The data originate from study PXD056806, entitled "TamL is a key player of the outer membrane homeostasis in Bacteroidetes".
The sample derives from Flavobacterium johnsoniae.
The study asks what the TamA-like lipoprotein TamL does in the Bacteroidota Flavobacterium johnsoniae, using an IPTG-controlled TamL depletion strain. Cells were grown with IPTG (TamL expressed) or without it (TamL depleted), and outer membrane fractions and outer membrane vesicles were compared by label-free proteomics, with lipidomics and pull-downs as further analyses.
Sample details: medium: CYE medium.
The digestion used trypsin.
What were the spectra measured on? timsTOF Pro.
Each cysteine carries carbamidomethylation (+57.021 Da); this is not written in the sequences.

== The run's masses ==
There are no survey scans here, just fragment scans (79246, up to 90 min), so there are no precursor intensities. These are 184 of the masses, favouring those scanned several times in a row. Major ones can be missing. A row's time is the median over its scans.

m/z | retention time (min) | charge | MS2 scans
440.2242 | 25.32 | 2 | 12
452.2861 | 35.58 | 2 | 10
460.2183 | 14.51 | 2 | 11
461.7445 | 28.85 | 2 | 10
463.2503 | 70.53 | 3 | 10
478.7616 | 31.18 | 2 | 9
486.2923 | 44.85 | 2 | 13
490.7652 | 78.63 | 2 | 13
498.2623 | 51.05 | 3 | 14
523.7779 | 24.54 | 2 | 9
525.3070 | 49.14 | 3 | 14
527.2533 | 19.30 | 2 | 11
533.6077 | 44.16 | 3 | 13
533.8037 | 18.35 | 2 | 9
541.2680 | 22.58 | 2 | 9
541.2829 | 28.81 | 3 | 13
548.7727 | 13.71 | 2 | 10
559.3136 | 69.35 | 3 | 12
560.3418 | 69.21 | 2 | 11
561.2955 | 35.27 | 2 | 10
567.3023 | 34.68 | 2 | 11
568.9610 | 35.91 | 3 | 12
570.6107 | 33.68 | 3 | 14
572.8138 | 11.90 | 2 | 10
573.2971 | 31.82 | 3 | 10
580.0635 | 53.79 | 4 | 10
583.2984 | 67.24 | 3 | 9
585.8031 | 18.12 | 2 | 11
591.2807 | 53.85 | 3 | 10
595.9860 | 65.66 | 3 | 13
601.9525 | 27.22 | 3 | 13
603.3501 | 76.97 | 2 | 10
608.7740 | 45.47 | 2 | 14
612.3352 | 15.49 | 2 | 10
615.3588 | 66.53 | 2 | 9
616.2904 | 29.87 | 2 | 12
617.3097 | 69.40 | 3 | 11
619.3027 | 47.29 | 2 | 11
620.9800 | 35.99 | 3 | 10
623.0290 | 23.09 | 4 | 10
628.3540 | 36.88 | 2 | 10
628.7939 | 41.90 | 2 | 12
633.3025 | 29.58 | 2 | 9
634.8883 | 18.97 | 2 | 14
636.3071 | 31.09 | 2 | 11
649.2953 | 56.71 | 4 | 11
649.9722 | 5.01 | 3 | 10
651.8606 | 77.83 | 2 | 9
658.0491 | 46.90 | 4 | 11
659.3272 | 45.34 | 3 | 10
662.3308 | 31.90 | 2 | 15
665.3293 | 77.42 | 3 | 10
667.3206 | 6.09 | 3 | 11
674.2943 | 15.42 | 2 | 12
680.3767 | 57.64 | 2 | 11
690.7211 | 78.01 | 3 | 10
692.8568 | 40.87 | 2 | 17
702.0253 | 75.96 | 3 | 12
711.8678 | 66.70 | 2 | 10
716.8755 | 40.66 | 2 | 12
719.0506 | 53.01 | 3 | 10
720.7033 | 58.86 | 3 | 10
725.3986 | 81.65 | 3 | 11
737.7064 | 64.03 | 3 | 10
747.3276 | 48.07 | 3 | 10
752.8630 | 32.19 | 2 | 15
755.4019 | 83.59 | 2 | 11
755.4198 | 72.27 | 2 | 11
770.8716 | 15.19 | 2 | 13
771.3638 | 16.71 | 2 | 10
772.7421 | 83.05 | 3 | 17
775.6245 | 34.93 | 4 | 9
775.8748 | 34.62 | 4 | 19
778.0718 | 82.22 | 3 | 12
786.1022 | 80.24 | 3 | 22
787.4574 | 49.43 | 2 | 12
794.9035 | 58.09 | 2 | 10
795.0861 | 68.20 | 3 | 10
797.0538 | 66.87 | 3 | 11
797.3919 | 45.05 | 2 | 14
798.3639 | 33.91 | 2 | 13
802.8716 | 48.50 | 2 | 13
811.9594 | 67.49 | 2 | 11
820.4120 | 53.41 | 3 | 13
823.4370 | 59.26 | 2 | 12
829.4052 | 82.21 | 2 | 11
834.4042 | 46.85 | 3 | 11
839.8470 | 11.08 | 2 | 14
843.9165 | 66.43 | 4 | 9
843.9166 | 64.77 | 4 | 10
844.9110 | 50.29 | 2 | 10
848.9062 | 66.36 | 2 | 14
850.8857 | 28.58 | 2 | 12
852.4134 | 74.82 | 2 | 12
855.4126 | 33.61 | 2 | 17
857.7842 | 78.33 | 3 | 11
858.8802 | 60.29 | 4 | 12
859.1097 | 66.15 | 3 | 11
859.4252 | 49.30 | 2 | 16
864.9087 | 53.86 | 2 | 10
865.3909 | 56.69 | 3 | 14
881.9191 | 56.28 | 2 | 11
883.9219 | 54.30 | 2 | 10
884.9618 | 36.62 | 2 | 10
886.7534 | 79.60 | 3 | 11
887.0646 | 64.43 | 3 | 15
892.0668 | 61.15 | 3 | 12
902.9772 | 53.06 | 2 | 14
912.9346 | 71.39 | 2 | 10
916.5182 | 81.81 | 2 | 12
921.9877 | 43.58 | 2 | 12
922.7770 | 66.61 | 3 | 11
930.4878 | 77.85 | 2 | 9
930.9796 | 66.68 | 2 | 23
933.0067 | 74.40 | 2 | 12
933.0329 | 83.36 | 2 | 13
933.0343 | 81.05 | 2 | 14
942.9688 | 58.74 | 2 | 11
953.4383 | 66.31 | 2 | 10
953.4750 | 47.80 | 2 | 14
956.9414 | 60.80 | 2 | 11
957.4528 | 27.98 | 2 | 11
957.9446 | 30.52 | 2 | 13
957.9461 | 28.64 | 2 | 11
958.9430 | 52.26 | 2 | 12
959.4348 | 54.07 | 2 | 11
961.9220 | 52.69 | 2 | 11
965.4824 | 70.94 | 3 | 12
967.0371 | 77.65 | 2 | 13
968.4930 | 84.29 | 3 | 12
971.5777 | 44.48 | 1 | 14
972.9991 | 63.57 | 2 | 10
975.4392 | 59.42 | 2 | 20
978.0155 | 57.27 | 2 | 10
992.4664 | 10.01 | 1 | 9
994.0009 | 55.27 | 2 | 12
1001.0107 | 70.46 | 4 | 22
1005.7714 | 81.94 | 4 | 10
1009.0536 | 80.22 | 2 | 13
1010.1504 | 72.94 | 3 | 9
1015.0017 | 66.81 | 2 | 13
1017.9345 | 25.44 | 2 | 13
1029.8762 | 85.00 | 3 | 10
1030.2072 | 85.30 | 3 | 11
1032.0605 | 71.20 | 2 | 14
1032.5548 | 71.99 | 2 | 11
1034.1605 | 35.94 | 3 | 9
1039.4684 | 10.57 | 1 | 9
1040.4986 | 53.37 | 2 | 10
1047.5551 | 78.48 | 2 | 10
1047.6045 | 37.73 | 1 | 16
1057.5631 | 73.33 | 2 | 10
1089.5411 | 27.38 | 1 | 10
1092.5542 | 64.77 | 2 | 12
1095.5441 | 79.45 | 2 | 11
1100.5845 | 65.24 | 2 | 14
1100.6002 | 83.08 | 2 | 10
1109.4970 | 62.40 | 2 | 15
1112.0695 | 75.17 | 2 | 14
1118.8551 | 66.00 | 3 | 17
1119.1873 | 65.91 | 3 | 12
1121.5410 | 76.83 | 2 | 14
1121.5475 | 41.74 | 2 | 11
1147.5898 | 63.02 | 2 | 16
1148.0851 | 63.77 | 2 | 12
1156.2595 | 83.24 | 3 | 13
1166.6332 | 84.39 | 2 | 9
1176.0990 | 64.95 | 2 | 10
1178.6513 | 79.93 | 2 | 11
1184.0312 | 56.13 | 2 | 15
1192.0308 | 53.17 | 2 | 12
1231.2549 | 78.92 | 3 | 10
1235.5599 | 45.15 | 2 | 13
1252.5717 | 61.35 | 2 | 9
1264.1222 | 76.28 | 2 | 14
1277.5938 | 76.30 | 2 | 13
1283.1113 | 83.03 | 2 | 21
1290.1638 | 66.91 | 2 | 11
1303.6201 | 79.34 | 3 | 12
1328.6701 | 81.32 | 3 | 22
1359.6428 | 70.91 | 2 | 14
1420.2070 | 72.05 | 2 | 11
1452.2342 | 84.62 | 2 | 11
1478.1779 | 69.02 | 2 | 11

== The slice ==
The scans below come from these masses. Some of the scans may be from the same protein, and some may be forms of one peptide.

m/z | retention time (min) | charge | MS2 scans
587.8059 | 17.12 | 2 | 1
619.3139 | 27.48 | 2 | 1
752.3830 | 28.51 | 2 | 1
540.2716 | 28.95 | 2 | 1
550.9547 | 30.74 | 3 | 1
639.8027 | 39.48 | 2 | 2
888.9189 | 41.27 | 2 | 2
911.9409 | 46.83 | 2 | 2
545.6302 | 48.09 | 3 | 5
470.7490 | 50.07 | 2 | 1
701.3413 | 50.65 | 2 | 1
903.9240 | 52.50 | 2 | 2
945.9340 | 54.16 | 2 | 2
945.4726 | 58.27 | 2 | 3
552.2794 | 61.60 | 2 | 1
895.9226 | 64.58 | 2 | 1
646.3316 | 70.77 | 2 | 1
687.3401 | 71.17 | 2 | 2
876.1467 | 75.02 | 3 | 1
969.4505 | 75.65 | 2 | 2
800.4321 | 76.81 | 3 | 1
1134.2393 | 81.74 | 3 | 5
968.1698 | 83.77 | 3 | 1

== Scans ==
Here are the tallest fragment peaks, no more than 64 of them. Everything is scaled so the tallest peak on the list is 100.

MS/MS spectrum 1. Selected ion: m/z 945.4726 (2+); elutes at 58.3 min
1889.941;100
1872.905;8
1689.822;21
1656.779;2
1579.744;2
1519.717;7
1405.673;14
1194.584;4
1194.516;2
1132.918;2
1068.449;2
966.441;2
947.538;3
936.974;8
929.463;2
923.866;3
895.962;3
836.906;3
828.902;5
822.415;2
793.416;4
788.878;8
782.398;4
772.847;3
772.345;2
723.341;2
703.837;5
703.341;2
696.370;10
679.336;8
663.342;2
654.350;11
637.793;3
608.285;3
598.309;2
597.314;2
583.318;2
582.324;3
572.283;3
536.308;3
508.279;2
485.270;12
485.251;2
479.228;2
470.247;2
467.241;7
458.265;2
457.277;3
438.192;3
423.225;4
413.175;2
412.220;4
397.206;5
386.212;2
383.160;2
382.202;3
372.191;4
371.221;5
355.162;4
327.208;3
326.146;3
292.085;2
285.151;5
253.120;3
Candidate: TVIGNPNPEWQGSLYSK (99%)
From: SusC-like TonB-dependent receptor (Fjoh_4255, A5FC08)
Peak identities: 1889.941 prec; 1689.822 y15; 1405.673 y12; 485.270 b5; 654.350 y6; 696.370 b7; 788.878 y14++; 936.974 prec-NH3++; 679.336 b7-NH3; 1519.717 y13; 397.206 y3; 782.398 y7; 793.416 b8; 1194.584 y10; 582.324 b6; 457.277 a5; 836.906 y15-NH3++; 326.146 int(NPN); 703.341 y12++; 597.314 y5; 1656.779 b15

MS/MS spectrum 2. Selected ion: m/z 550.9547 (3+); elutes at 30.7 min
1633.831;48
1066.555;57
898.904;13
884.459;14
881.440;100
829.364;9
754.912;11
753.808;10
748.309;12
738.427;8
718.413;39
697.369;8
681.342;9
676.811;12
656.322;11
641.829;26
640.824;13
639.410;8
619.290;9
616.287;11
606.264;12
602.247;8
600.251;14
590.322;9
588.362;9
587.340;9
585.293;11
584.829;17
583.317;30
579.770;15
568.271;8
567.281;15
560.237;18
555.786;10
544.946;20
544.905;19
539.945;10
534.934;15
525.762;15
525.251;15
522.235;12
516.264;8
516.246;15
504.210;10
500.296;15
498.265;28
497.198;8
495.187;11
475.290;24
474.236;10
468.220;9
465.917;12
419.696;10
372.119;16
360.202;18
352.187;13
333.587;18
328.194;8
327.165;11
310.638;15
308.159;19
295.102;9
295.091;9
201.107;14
Candidate: QEIDVANYKDQTVK (90%)
From: TonB-dependent receptor, plug (Fjoh_4916, A5FA54)
Peak identities: 1066.555 y9; 718.413 y6; 583.317 y10++; 498.265 y8++; 475.290 y4; 544.946 prec-H2O+++; 567.281 b5-H2O; 579.770 b10-H2O++; 640.824 y11++; 585.293 b5; 656.322 b6; 468.220 b4-H2O; 590.322 y5; 568.271 b5-NH3; 697.369 y12++

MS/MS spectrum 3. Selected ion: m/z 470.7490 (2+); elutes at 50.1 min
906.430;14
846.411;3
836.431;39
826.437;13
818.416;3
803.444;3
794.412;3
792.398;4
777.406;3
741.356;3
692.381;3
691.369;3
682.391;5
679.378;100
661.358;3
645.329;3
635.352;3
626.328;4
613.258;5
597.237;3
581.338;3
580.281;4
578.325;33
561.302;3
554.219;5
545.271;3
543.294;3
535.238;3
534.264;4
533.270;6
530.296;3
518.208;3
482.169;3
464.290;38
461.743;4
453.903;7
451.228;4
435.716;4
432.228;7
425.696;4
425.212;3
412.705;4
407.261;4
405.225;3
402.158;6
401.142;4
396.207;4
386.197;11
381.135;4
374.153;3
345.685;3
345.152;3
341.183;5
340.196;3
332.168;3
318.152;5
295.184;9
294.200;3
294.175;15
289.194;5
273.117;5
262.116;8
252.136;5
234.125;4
Candidate: NFTNGIFK (99%)
From: TonB-dependent receptor, plug (Fjoh_4916, A5FA54)
Peak identities: 679.378 y6; 464.290 y4; 578.325 y5; 294.175 y2; 826.437 y7; 386.197 int(TNGI); 262.116 b2; 273.117 int(TNG); 461.743 prec-H2O++; 407.261 y3; 234.125 a2; 340.196 y6++; 345.152 b3-H2O; 661.358 y6-H2O; 561.302 y5-NH3

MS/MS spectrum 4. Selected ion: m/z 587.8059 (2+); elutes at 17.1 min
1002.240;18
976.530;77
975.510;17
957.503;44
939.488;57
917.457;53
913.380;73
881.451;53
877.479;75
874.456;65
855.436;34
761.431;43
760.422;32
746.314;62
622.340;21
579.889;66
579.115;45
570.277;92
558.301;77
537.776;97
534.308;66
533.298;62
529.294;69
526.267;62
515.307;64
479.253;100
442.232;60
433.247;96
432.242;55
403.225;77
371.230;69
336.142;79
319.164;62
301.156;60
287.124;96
Candidate: AQTNAGVTLN(+0.98)GK (80%); else another sequence or form (20%)
From: SusC-like TonB-dependent receptor (Fjoh_4255, A5FC08), if the peptide is right
Peak identities: 479.253 y10-H2O++; 371.230 int(GVTL); 874.456 y9; 319.164 y3; 533.298 y5; 301.156 b3; 432.242 y4; 957.503 y10-H2O; 760.422 y8; 975.510 y10

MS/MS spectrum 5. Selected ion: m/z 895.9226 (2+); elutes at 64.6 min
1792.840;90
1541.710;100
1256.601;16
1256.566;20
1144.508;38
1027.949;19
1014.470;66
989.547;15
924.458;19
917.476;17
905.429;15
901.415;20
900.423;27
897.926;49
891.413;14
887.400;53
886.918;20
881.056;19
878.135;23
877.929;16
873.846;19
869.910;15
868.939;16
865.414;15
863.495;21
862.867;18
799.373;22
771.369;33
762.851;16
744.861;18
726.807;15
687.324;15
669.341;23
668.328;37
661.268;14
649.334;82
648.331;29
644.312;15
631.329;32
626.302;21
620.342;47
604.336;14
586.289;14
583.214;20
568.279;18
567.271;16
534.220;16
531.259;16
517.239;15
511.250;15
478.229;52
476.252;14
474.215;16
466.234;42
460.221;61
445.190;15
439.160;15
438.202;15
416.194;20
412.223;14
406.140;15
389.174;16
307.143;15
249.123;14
Candidate: TTFAGGIENTETSTAYK (90%)
From: a variant or close relative of SusC-like TonB-dependent receptor (Fjoh_4255, A5FC08)
Peak identities: 1014.470 y9; 460.221 b5-H2O; 887.400 prec-NH3++; 478.229 b5; 648.331 b7; 900.423 y8; 799.373 y7; 886.918 prec-H2O++; 1256.601 y11; 517.239 b6-H2O; 891.413 b9

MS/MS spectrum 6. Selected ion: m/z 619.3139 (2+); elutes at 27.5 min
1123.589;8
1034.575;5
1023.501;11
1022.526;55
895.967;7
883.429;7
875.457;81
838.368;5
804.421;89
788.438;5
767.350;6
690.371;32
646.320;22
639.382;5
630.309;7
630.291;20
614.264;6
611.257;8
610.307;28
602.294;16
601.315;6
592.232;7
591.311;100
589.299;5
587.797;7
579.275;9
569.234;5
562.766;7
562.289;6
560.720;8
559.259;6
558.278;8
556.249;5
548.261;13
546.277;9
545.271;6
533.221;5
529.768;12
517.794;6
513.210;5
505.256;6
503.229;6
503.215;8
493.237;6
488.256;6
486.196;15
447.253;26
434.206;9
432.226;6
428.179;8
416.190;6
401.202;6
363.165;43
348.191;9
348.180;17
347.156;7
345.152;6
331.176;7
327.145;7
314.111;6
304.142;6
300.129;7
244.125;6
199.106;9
Candidate: NTFANVGSVSNK (99%)
From: SusC-like TonB-dependent receptor (Fjoh_4255, A5FC08)
Peak identities: 591.311 y6; 804.421 y8; 875.457 y9; 1022.526 y10; 363.165 b3; 690.371 y7; 610.307 prec-H2O++; 447.253 y4; 630.291 b6-NH3; 348.191 y3; 434.206 b4; 1123.589 y11; 345.152 b3-H2O; 562.289 y11++; 416.190 b4-H2O; 244.125 y2-NH3; 432.226 int(FANV)

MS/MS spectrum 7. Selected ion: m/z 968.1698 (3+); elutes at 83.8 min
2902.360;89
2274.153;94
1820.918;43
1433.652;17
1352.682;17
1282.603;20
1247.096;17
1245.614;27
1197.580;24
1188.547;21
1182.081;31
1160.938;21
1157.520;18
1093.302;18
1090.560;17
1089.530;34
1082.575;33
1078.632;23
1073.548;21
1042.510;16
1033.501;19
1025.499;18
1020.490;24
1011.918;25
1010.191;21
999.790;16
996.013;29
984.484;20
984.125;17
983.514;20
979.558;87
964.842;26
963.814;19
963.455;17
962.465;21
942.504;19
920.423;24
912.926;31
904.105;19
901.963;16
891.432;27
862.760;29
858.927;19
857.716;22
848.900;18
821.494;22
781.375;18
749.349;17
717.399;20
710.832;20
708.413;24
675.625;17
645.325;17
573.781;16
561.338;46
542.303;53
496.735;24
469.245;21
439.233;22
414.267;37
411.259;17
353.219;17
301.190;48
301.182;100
Candidate: LSPLMSPWAVDAQGNEQVGTLFFLPGK (99%)
From: SusC-like TonB-dependent receptor (Fjoh_4255, A5FC08)
Peak identities: 2274.153 y21; 979.558 y9; 542.303 b5; 301.190 y3; 561.338 y5; 1820.918 y17; 414.267 y4; 1082.575 b10; 996.013 y19++; 708.413 y6; 1197.580 b11; 1078.632 y10; 821.494 y7; 983.514 b9; 411.259 b4; 901.963 y17-H2O++

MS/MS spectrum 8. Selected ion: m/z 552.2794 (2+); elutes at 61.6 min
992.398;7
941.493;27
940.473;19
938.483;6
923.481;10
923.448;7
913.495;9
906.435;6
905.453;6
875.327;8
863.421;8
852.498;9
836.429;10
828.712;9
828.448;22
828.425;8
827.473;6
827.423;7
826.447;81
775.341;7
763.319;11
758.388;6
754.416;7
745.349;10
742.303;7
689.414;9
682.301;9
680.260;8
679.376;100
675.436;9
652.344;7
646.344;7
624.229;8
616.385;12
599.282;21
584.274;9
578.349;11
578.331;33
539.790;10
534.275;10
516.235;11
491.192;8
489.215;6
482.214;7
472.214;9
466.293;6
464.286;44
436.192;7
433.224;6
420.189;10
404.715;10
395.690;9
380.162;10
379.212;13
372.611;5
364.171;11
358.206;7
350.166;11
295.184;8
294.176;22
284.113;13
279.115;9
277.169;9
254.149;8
Compared with scan 3, the neutral mass is about 163.06 Da heavier. Recurring here: that scan's y2, y4, y5, y6 and y7.
Candidate: YNFTNGIFK (99%)
From: TonB-dependent receptor, plug (Fjoh_4916, A5FA54)
Peak identities: 679.376 y6; 826.447 y7; 464.286 y4; 578.331 y5; 294.176 y2; 940.473 y8; 404.715 y7-H2O++; 420.189 int(FTNG); 680.260 b6-NH3; 923.448 y8-NH3

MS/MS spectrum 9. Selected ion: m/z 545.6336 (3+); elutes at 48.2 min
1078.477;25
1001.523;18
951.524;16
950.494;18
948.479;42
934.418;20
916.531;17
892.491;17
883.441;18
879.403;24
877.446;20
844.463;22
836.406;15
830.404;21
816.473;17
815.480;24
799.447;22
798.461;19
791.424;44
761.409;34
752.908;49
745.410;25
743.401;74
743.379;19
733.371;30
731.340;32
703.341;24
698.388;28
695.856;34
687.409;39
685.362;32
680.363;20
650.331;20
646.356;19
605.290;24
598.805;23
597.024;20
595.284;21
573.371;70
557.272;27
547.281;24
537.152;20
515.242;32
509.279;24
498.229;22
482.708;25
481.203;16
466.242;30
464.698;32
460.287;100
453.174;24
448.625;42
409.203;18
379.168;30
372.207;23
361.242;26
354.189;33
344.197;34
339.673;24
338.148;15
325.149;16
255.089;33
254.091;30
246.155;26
Candidate: INDKFTTGANITIAR (99%)
From: SusC-like TonB-dependent receptor (Fjoh_4255, A5FC08)
Peak identities: 460.287 y4; 573.371 y5; 948.479 b9; 687.409 y6; 695.856 y13-NH3++; 761.409 y14++; 246.155 y2; 509.279 y10++; 815.480 y8; 877.446 b8; 798.461 y8-NH3; 916.531 y9; 325.149 b3-H2O

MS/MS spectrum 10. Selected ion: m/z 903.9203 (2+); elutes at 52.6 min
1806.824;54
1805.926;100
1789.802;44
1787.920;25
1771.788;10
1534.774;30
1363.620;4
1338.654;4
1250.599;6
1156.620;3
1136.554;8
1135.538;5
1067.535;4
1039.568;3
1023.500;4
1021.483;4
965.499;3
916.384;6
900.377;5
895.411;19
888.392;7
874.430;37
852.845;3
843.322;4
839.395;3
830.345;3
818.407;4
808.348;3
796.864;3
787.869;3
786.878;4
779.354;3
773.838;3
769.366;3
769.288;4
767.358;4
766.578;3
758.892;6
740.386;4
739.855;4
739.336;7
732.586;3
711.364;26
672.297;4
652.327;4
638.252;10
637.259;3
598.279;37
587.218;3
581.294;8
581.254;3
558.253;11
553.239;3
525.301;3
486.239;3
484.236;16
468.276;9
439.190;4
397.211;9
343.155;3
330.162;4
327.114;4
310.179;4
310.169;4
Candidate: TDLNNNNFYLNSSYK (99%)
From: TonB-dependent receptor, plug (Fjoh_4916, A5FA54)
Peak identities: 1806.824 prec; 874.430 y7; 598.279 y5; 711.364 y6; 895.411 prec-NH3++; 484.236 y4; 558.253 b5; 397.211 y3; 739.336 y12++; 916.384 b8-NH3; 1135.538 y9; 330.162 b3; 1021.483 y8; 672.297 b6; 310.179 y2; 786.878 y13-H2O++; 1363.620 y11; 581.254 y5-NH3

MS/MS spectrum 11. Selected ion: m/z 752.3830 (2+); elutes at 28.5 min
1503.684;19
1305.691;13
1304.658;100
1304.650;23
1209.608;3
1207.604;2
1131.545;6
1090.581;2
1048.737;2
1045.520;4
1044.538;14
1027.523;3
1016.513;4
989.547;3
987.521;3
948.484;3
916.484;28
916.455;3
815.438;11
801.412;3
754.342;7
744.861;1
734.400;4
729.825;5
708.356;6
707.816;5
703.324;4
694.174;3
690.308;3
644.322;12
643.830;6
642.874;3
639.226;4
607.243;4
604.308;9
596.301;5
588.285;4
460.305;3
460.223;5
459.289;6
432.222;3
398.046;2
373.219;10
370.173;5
Candidate: AQPYGATTNNLPTR (99%)
From: TonB-dependent receptor, plug (Fjoh_4916, A5FA54)
Peak identities: 1304.658 y12; 916.484 y8; 1044.538 y10; 644.322 y12-NH3++; 815.438 y7; 373.219 y3; 604.308 y11++; 643.830 y12-H2O++; 1131.545 b11; 708.356 y13-NH3++; 460.223 b4; 588.285 b6; 432.222 a4; 987.521 y9; 1027.523 y10-NH3; 1207.604 y11

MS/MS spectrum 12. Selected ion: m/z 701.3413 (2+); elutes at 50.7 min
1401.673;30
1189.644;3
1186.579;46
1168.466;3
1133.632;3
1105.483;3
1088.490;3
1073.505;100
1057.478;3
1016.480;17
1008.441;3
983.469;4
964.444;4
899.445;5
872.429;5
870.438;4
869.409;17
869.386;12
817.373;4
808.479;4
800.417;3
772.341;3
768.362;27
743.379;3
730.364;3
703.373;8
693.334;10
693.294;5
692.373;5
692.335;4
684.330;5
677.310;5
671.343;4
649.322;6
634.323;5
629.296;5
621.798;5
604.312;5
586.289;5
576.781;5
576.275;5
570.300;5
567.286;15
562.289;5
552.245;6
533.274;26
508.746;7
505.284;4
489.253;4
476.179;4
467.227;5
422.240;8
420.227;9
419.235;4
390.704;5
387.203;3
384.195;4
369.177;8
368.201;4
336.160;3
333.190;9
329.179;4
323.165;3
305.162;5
Candidate: SQIGFTNSFSTGR (99%)
From: TonB-dependent receptor, plug (Fjoh_4916, A5FA54)
Peak identities: 1073.505 y10; 1186.579 y11; 1401.673 prec; 768.362 y7; 533.274 b5; 1016.480 y9; 869.409 y8; 567.286 y5; 420.227 y4; 333.190 y3; 369.177 b4-NH3; 508.746 y9++; 649.322 y12-NH3++; 634.323 b6; 329.179 b3; 692.335 prec-H2O++; 817.373 b8-H2O; 964.444 b9-H2O; 730.364 b7-H2O

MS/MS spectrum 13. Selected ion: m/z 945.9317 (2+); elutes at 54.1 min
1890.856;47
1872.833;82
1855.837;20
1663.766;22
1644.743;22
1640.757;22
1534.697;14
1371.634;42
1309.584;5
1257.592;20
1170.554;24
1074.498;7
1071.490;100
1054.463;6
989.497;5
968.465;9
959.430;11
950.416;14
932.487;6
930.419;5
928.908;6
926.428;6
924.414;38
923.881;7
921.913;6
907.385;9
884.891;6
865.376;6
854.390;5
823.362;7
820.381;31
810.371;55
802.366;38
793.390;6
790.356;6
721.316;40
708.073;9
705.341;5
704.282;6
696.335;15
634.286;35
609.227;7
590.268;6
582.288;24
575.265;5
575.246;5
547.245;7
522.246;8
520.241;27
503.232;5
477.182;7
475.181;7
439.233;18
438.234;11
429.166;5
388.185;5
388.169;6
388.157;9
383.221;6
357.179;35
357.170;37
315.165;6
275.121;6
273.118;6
Candidate: DIQYNSVFNNNGSGYAK (99%)
From: TonB-dependent receptor, plug (Fjoh_4916, A5FA54)
Peak identities: 1071.490 y10; 810.371 y8; 1890.856 prec; 1371.634 y13; 721.316 b6; 924.414 y9; 802.366 b7-H2O; 634.286 b5; 357.179 b3; 820.381 b7; 520.241 b4; 582.288 y6; 1170.554 y11; 1644.743 y15-H2O; 1257.592 y12; 696.335 y7; 1534.697 y14; 950.416 b8-NH3; 438.234 y4; 907.385 y9-NH3; 823.362 y15-NH3++; 704.282 b6-NH3; 1054.463 y10-NH3; 1309.584 b11

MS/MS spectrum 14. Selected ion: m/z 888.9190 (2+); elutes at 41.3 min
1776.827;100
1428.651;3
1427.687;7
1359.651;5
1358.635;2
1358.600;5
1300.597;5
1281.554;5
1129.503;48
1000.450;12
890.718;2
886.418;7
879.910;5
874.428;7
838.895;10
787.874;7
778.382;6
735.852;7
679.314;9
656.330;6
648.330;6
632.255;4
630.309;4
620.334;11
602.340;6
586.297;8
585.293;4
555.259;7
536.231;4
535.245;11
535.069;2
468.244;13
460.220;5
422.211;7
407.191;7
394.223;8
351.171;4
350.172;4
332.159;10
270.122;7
Candidate: TTFAGGIENTETSASYK (99%)
From: SusC-like TonB-dependent receptor (Fjoh_4255, A5FC08)
Peak identities: 1776.827 prec; 1129.503 y10; 468.244 y4; 1000.450 y9; 535.245 b6; 332.159 b3-H2O; 886.418 y8; 787.874 y15++; 1427.687 y14; 648.330 b7; 656.330 y6; 460.220 b5-H2O; 879.910 prec-H2O++; 350.172 b3

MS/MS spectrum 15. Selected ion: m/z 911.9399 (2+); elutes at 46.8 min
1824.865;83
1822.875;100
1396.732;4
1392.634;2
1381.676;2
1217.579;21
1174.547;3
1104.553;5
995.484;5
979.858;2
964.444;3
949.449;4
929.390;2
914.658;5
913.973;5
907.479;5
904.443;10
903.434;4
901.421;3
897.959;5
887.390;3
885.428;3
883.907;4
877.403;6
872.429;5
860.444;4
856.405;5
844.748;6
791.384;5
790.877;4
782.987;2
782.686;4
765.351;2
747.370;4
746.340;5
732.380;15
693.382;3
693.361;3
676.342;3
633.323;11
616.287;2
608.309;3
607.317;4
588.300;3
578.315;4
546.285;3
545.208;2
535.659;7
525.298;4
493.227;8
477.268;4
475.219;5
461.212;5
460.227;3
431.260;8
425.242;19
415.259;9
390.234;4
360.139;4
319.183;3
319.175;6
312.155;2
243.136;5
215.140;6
Candidate: LESIYNQDQVSDIGNK (98%)
From: SusC-like TonB-dependent receptor (Fjoh_4255, A5FC08)
Peak identities: 1822.875 prec; 1217.579 y11; 425.242 b4-H2O; 732.380 y7; 633.323 y6; 431.260 y4; 493.227 int(ESIY); 215.140 a2; 791.384 y14++ isotope; 243.136 b2; 790.877 y14++; 903.434 prec-NH3++; 747.370 y13++; 860.444 y8; 546.285 y5; 588.300 b5-H2O; 312.155 b3-H2O; 616.287 y6-NH3; 1392.634 b12

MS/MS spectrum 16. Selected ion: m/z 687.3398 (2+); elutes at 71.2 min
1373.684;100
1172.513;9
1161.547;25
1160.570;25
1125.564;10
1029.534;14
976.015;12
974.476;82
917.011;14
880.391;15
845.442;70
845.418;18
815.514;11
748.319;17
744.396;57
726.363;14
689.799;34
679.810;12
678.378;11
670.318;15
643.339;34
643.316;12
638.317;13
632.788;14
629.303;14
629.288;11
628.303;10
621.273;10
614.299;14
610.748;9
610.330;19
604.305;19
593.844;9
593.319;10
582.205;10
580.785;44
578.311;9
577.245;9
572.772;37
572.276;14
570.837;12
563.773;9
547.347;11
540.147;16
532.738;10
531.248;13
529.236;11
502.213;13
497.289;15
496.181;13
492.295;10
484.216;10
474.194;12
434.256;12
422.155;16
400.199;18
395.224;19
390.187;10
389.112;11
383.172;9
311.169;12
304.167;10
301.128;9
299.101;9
Candidate: VNWETTFTFTK (99%)
From: SusC-like TonB-dependent receptor (Fjoh_4255, A5FC08)
Peak identities: 974.476 y8; 845.442 y7; 744.396 y6; 580.785 y9++; 643.339 y5; 1160.570 y9; 395.224 y3; 400.199 b3; 572.276 y9-NH3++; 629.288 y10-NH3++; 529.236 b4; 383.172 b3-NH3

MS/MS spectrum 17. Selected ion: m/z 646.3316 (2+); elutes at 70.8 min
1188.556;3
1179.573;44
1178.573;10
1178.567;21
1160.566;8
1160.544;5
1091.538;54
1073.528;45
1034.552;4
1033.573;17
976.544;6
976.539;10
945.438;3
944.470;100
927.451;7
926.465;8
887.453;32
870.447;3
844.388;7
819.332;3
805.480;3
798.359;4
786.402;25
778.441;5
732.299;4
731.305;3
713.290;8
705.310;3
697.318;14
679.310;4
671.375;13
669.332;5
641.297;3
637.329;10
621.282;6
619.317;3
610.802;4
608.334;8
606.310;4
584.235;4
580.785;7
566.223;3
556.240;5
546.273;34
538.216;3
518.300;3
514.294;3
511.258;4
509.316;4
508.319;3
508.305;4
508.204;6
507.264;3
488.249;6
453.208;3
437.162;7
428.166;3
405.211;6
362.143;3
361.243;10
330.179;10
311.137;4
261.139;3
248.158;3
Candidate: ISFGTDYFITK (50%); else LSFGTDYFITK (50%)
From: TonB-dependent receptor, plug (Fjoh_4916, A5FA54)
Peak identities under the best match: 944.470 y8; 1091.538 y9; 1073.528 y9-H2O; 546.273 y9++; 887.453 y7; 786.402 y6; 671.375 y5; 361.243 y3; 637.329 prec-H2O++; 330.179 b3-H2O; 1178.573 y10; 1160.566 y10-H2O; 926.465 y8-H2O; 580.785 y10-H2O++; 927.451 y8-NH3; 405.211 b4; 488.249 b5-H2O; 621.282 b6; 311.137 int(YF); 248.158 y2; 508.319 y4

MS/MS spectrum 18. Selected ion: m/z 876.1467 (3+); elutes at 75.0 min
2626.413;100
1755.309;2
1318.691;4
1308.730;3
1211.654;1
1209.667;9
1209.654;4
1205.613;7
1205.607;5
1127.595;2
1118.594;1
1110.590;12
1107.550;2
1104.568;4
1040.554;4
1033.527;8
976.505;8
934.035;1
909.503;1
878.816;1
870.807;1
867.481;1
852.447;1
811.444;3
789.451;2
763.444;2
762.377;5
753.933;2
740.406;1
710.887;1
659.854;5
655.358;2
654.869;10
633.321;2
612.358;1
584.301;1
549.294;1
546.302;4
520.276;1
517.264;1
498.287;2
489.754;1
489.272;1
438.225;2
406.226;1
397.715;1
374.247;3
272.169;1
Candidate: LRENINALDAVVITAGTLESGDKAR (99%)
From: TonB-dependent receptor, plug (Fjoh_4916, A5FA54)
Peak identities: 2626.413 prec; 1110.590 b10; 654.869 b12++; 1033.527 y10; 976.505 y9; 1205.613 y12; 762.377 y7; 659.854 y13++; 1209.654 b11; 1104.568 y11; 1318.691 y13; 546.302 y5; 374.247 y3; 1308.730 b12; 811.444 b7; 633.321 y6; 438.225 y8++; 867.481 b17-H2O++; 406.226 b7++; 520.276 b9++; 740.406 b6; 489.272 y4; 397.715 b7-NH3++; 517.264 y10++; 1118.594 b22-NH3++

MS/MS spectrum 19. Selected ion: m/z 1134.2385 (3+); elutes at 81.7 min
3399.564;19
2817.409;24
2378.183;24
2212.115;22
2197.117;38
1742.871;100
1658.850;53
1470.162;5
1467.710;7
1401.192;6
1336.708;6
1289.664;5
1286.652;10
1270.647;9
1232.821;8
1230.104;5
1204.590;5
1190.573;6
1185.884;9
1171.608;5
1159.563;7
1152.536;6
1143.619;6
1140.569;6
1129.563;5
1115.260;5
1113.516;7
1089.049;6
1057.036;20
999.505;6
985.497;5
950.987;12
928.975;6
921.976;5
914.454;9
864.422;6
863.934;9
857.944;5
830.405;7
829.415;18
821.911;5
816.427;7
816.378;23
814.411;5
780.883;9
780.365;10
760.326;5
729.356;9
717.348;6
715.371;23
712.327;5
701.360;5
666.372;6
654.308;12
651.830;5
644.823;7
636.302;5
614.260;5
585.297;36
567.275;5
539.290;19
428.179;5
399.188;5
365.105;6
Candidate: GNNSLVGSSPLYVVDGVPVDNIDFLNPQDISR (90%)
From: SusC-like TonB-dependent receptor (Fjoh_4255, A5FC08)
Peak identities: 1742.871 y15; 1658.850 b17; 2197.117 b22; 585.297 b6; 816.378 b9; 715.371 y6; 2212.115 y20; 1057.036 y19++; 829.415 y7; 654.308 int(PVDNID); 729.356 b8; 1270.647 b13-H2O; 1336.708 y24++; 701.360 a8; 1204.590 y10; 712.327 b8-NH3; 814.411 y14-H2O++

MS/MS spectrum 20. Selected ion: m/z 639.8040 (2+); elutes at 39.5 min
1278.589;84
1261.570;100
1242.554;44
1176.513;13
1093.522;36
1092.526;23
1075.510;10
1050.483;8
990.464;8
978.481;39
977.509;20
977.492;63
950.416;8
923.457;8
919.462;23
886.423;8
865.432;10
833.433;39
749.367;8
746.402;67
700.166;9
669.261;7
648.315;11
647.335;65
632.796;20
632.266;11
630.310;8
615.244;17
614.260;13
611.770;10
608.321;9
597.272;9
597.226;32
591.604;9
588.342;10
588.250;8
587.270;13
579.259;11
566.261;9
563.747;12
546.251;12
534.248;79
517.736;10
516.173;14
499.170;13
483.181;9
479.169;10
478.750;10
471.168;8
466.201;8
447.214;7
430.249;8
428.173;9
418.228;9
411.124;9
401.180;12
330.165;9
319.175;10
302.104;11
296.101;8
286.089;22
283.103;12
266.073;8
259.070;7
Candidate: WDGSSVLSEGNK (99%)
From: SusC-like TonB-dependent receptor (Fjoh_4255, A5FC08)
Peak identities: 1278.589 prec; 534.248 y5; 746.402 y7; 647.335 y6; 977.492 y10; 833.433 y8; 1092.526 y11; 614.260 b6-H2O; 632.266 b6; 1075.510 y11-NH3; 330.165 int(LSE); 630.310 y6-NH3; 447.214 y4

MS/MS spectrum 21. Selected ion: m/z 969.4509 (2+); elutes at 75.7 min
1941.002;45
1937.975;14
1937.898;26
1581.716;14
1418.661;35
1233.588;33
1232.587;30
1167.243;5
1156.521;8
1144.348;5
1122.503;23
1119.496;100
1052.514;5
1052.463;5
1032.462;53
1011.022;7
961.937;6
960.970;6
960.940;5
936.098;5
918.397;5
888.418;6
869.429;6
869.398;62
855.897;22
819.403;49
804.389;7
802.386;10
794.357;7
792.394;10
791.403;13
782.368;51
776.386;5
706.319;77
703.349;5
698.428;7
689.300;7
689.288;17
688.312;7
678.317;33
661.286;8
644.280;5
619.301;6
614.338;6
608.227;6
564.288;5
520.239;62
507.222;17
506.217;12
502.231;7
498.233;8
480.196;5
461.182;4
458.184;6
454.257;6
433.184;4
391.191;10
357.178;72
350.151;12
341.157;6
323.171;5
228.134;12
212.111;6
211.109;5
Candidate: NLEYWISYSYIDSER (99%)
From: TonB-dependent receptor, plug (Fjoh_4916, A5FA54)
Peak identities: 1119.496 y9; 706.319 b5; 357.178 b3; 869.398 y7; 520.239 b4; 1032.462 y8; 782.368 y6; 819.403 b6; 1418.661 y11; 1233.588 y10 isotope; 1232.587 y10; 1937.898 prec; 689.288 b5-NH3; 1581.716 y12; 791.403 a6; 506.217 y4; 350.151 int(YW); 228.134 b2; 802.386 b6-NH3; 391.191 y3; 1156.521 b9; 502.231 b4-H2O; 688.312 b5-H2O; 619.301 y5; 888.418 b7-H2O; 960.940 prec-NH3++; 1052.463 b8-NH3; 211.109 b2-NH3

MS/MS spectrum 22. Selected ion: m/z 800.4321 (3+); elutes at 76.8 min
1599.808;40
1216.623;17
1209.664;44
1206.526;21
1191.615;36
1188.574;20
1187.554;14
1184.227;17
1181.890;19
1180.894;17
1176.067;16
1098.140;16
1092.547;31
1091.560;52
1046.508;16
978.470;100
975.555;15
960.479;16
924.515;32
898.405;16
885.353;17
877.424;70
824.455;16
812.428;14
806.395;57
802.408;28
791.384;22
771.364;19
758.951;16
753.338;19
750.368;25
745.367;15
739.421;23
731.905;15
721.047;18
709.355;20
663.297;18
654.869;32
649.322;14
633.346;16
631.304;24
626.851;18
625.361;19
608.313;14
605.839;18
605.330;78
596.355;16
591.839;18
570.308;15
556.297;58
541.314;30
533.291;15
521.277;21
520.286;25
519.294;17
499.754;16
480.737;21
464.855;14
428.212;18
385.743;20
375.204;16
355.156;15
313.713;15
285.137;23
Against scan 18, this peptide measures about 227.14 Da lighter. The peaks in common include that scan's b9++, b11 and b12++. Shifted by that mass: that scan's y10 to 806.395 (y8 here), y11 to 877.424 (y9 here), y12 to 978.470 (y10 here), y13 to 1091.560 (y11 here).
Candidate: LRENINALDAVVITAGTLESGDK (90%)
From: TonB-dependent receptor, plug (Fjoh_4916, A5FA54)
Peak identities: 978.470 y10; 605.330 b11++; 877.424 y9; 806.395 y8; 1091.560 y11; 1209.664 b11; 654.869 b12++; 924.515 b8; 520.286 b9++; 631.304 y6-NH3; 480.737 y10-H2O++; 960.479 y10-H2O

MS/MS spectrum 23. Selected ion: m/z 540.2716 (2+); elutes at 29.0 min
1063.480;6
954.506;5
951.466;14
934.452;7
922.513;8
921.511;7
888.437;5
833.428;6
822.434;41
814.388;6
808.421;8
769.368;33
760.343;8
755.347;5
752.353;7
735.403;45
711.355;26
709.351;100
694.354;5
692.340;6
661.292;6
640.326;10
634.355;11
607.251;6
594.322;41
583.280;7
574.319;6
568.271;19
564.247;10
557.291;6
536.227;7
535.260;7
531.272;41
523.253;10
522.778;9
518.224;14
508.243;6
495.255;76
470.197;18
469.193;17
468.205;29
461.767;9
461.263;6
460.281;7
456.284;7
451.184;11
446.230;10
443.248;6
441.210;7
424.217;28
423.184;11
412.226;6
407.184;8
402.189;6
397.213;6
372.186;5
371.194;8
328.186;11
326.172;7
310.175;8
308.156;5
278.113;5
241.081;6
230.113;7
Candidate: QEIDVANYK (99%)
From: TonB-dependent receptor, plug (Fjoh_4916, A5FA54)
Peak identities: 709.351 y6; 495.255 y4; 594.322 y5; 822.434 y7; 468.205 b4-H2O; 424.217 y3; 469.193 b4-NH3; 328.186 int(IDV); 310.175 y2; 371.194 b3; 752.353 b7-H2O; 230.113 a2; 934.452 y8-NH3; 241.081 b2-NH3; 278.113 int(NY)

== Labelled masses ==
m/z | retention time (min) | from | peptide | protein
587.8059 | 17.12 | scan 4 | AQTNAGVTLN(+0.98)GK (uncertain) | SusC-like TonB-dependent receptor (A5FC08), if the peptide is right
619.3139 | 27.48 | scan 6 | NTFANVGSVSNK | SusC-like TonB-dependent receptor (A5FC08)
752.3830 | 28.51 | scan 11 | AQPYGATTNNLPTR | TonB-dependent receptor, plug (A5FA54)
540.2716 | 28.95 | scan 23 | QEIDVANYK | TonB-dependent receptor, plug (A5FA54)
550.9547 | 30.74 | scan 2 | QEIDVANYKDQTVK | TonB-dependent receptor, plug (A5FA54)
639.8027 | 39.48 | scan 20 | WDGSSVLSEGNK | SusC-like TonB-dependent receptor (A5FC08)
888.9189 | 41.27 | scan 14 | TTFAGGIENTETSASYK | SusC-like TonB-dependent receptor (A5FC08)
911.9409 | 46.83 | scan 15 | LESIYNQDQVSDIGNK | SusC-like TonB-dependent receptor (A5FC08)
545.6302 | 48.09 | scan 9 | INDKFTTGANITIAR | SusC-like TonB-dependent receptor (A5FC08)
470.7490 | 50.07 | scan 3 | NFTNGIFK | TonB-dependent receptor, plug (A5FA54)
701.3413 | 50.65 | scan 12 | SQIGFTNSFSTGR | TonB-dependent receptor, plug (A5FA54)
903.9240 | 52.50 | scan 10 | TDLNNNNFYLNSSYK | TonB-dependent receptor, plug (A5FA54)
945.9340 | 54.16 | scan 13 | DIQYNSVFNNNGSGYAK | TonB-dependent receptor, plug (A5FA54)
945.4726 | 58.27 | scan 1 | TVIGNPNPEWQGSLYSK | SusC-like TonB-dependent receptor (A5FC08)
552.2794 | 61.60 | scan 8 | YNFTNGIFK | TonB-dependent receptor, plug (A5FA54)
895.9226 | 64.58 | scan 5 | TTFAGGIENTETSTAYK | a variant or close relative of SusC-like TonB-dependent receptor (A5FC08)
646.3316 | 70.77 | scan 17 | ISFGTDYFITK (I or L uncertain) | TonB-dependent receptor, plug (A5FA54)
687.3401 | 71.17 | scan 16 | VNWETTFTFTK | SusC-like TonB-dependent receptor (A5FC08)
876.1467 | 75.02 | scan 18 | LRENINALDAVVITAGTLESGDKAR | TonB-dependent receptor, plug (A5FA54)
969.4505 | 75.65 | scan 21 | NLEYWISYSYIDSER | TonB-dependent receptor, plug (A5FA54)
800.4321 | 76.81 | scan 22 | LRENINALDAVVITAGTLESGDK | TonB-dependent receptor, plug (A5FA54)
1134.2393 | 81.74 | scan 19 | GNNSLVGSSPLYVVDGVPVDNIDFLNPQDISR | SusC-like TonB-dependent receptor (A5FC08)
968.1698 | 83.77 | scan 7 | LSPLMSPWAVDAQGNEQVGTLFFLPGK | SusC-like TonB-dependent receptor (A5FC08)

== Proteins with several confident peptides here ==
- Scans 1, 5, 6, 7, 9, 14, 15, 16, 19 and 20: 10 peptides of SusC-like TonB-dependent receptor (Fjoh_4255, A5FC08) or of its close relatives. Scan 4 may belong here too.
- Scans 2, 3, 8, 10, 11, 12, 13, 17, 18, 21, 22 and 23: 12 peptides of TonB-dependent receptor, plug (Fjoh_4916, A5FA54). These scans cover residues 80-118, 176-189, 291-299, 324-338, 390-400, 535-551, 565-579 and 611-623 of its 719 residues.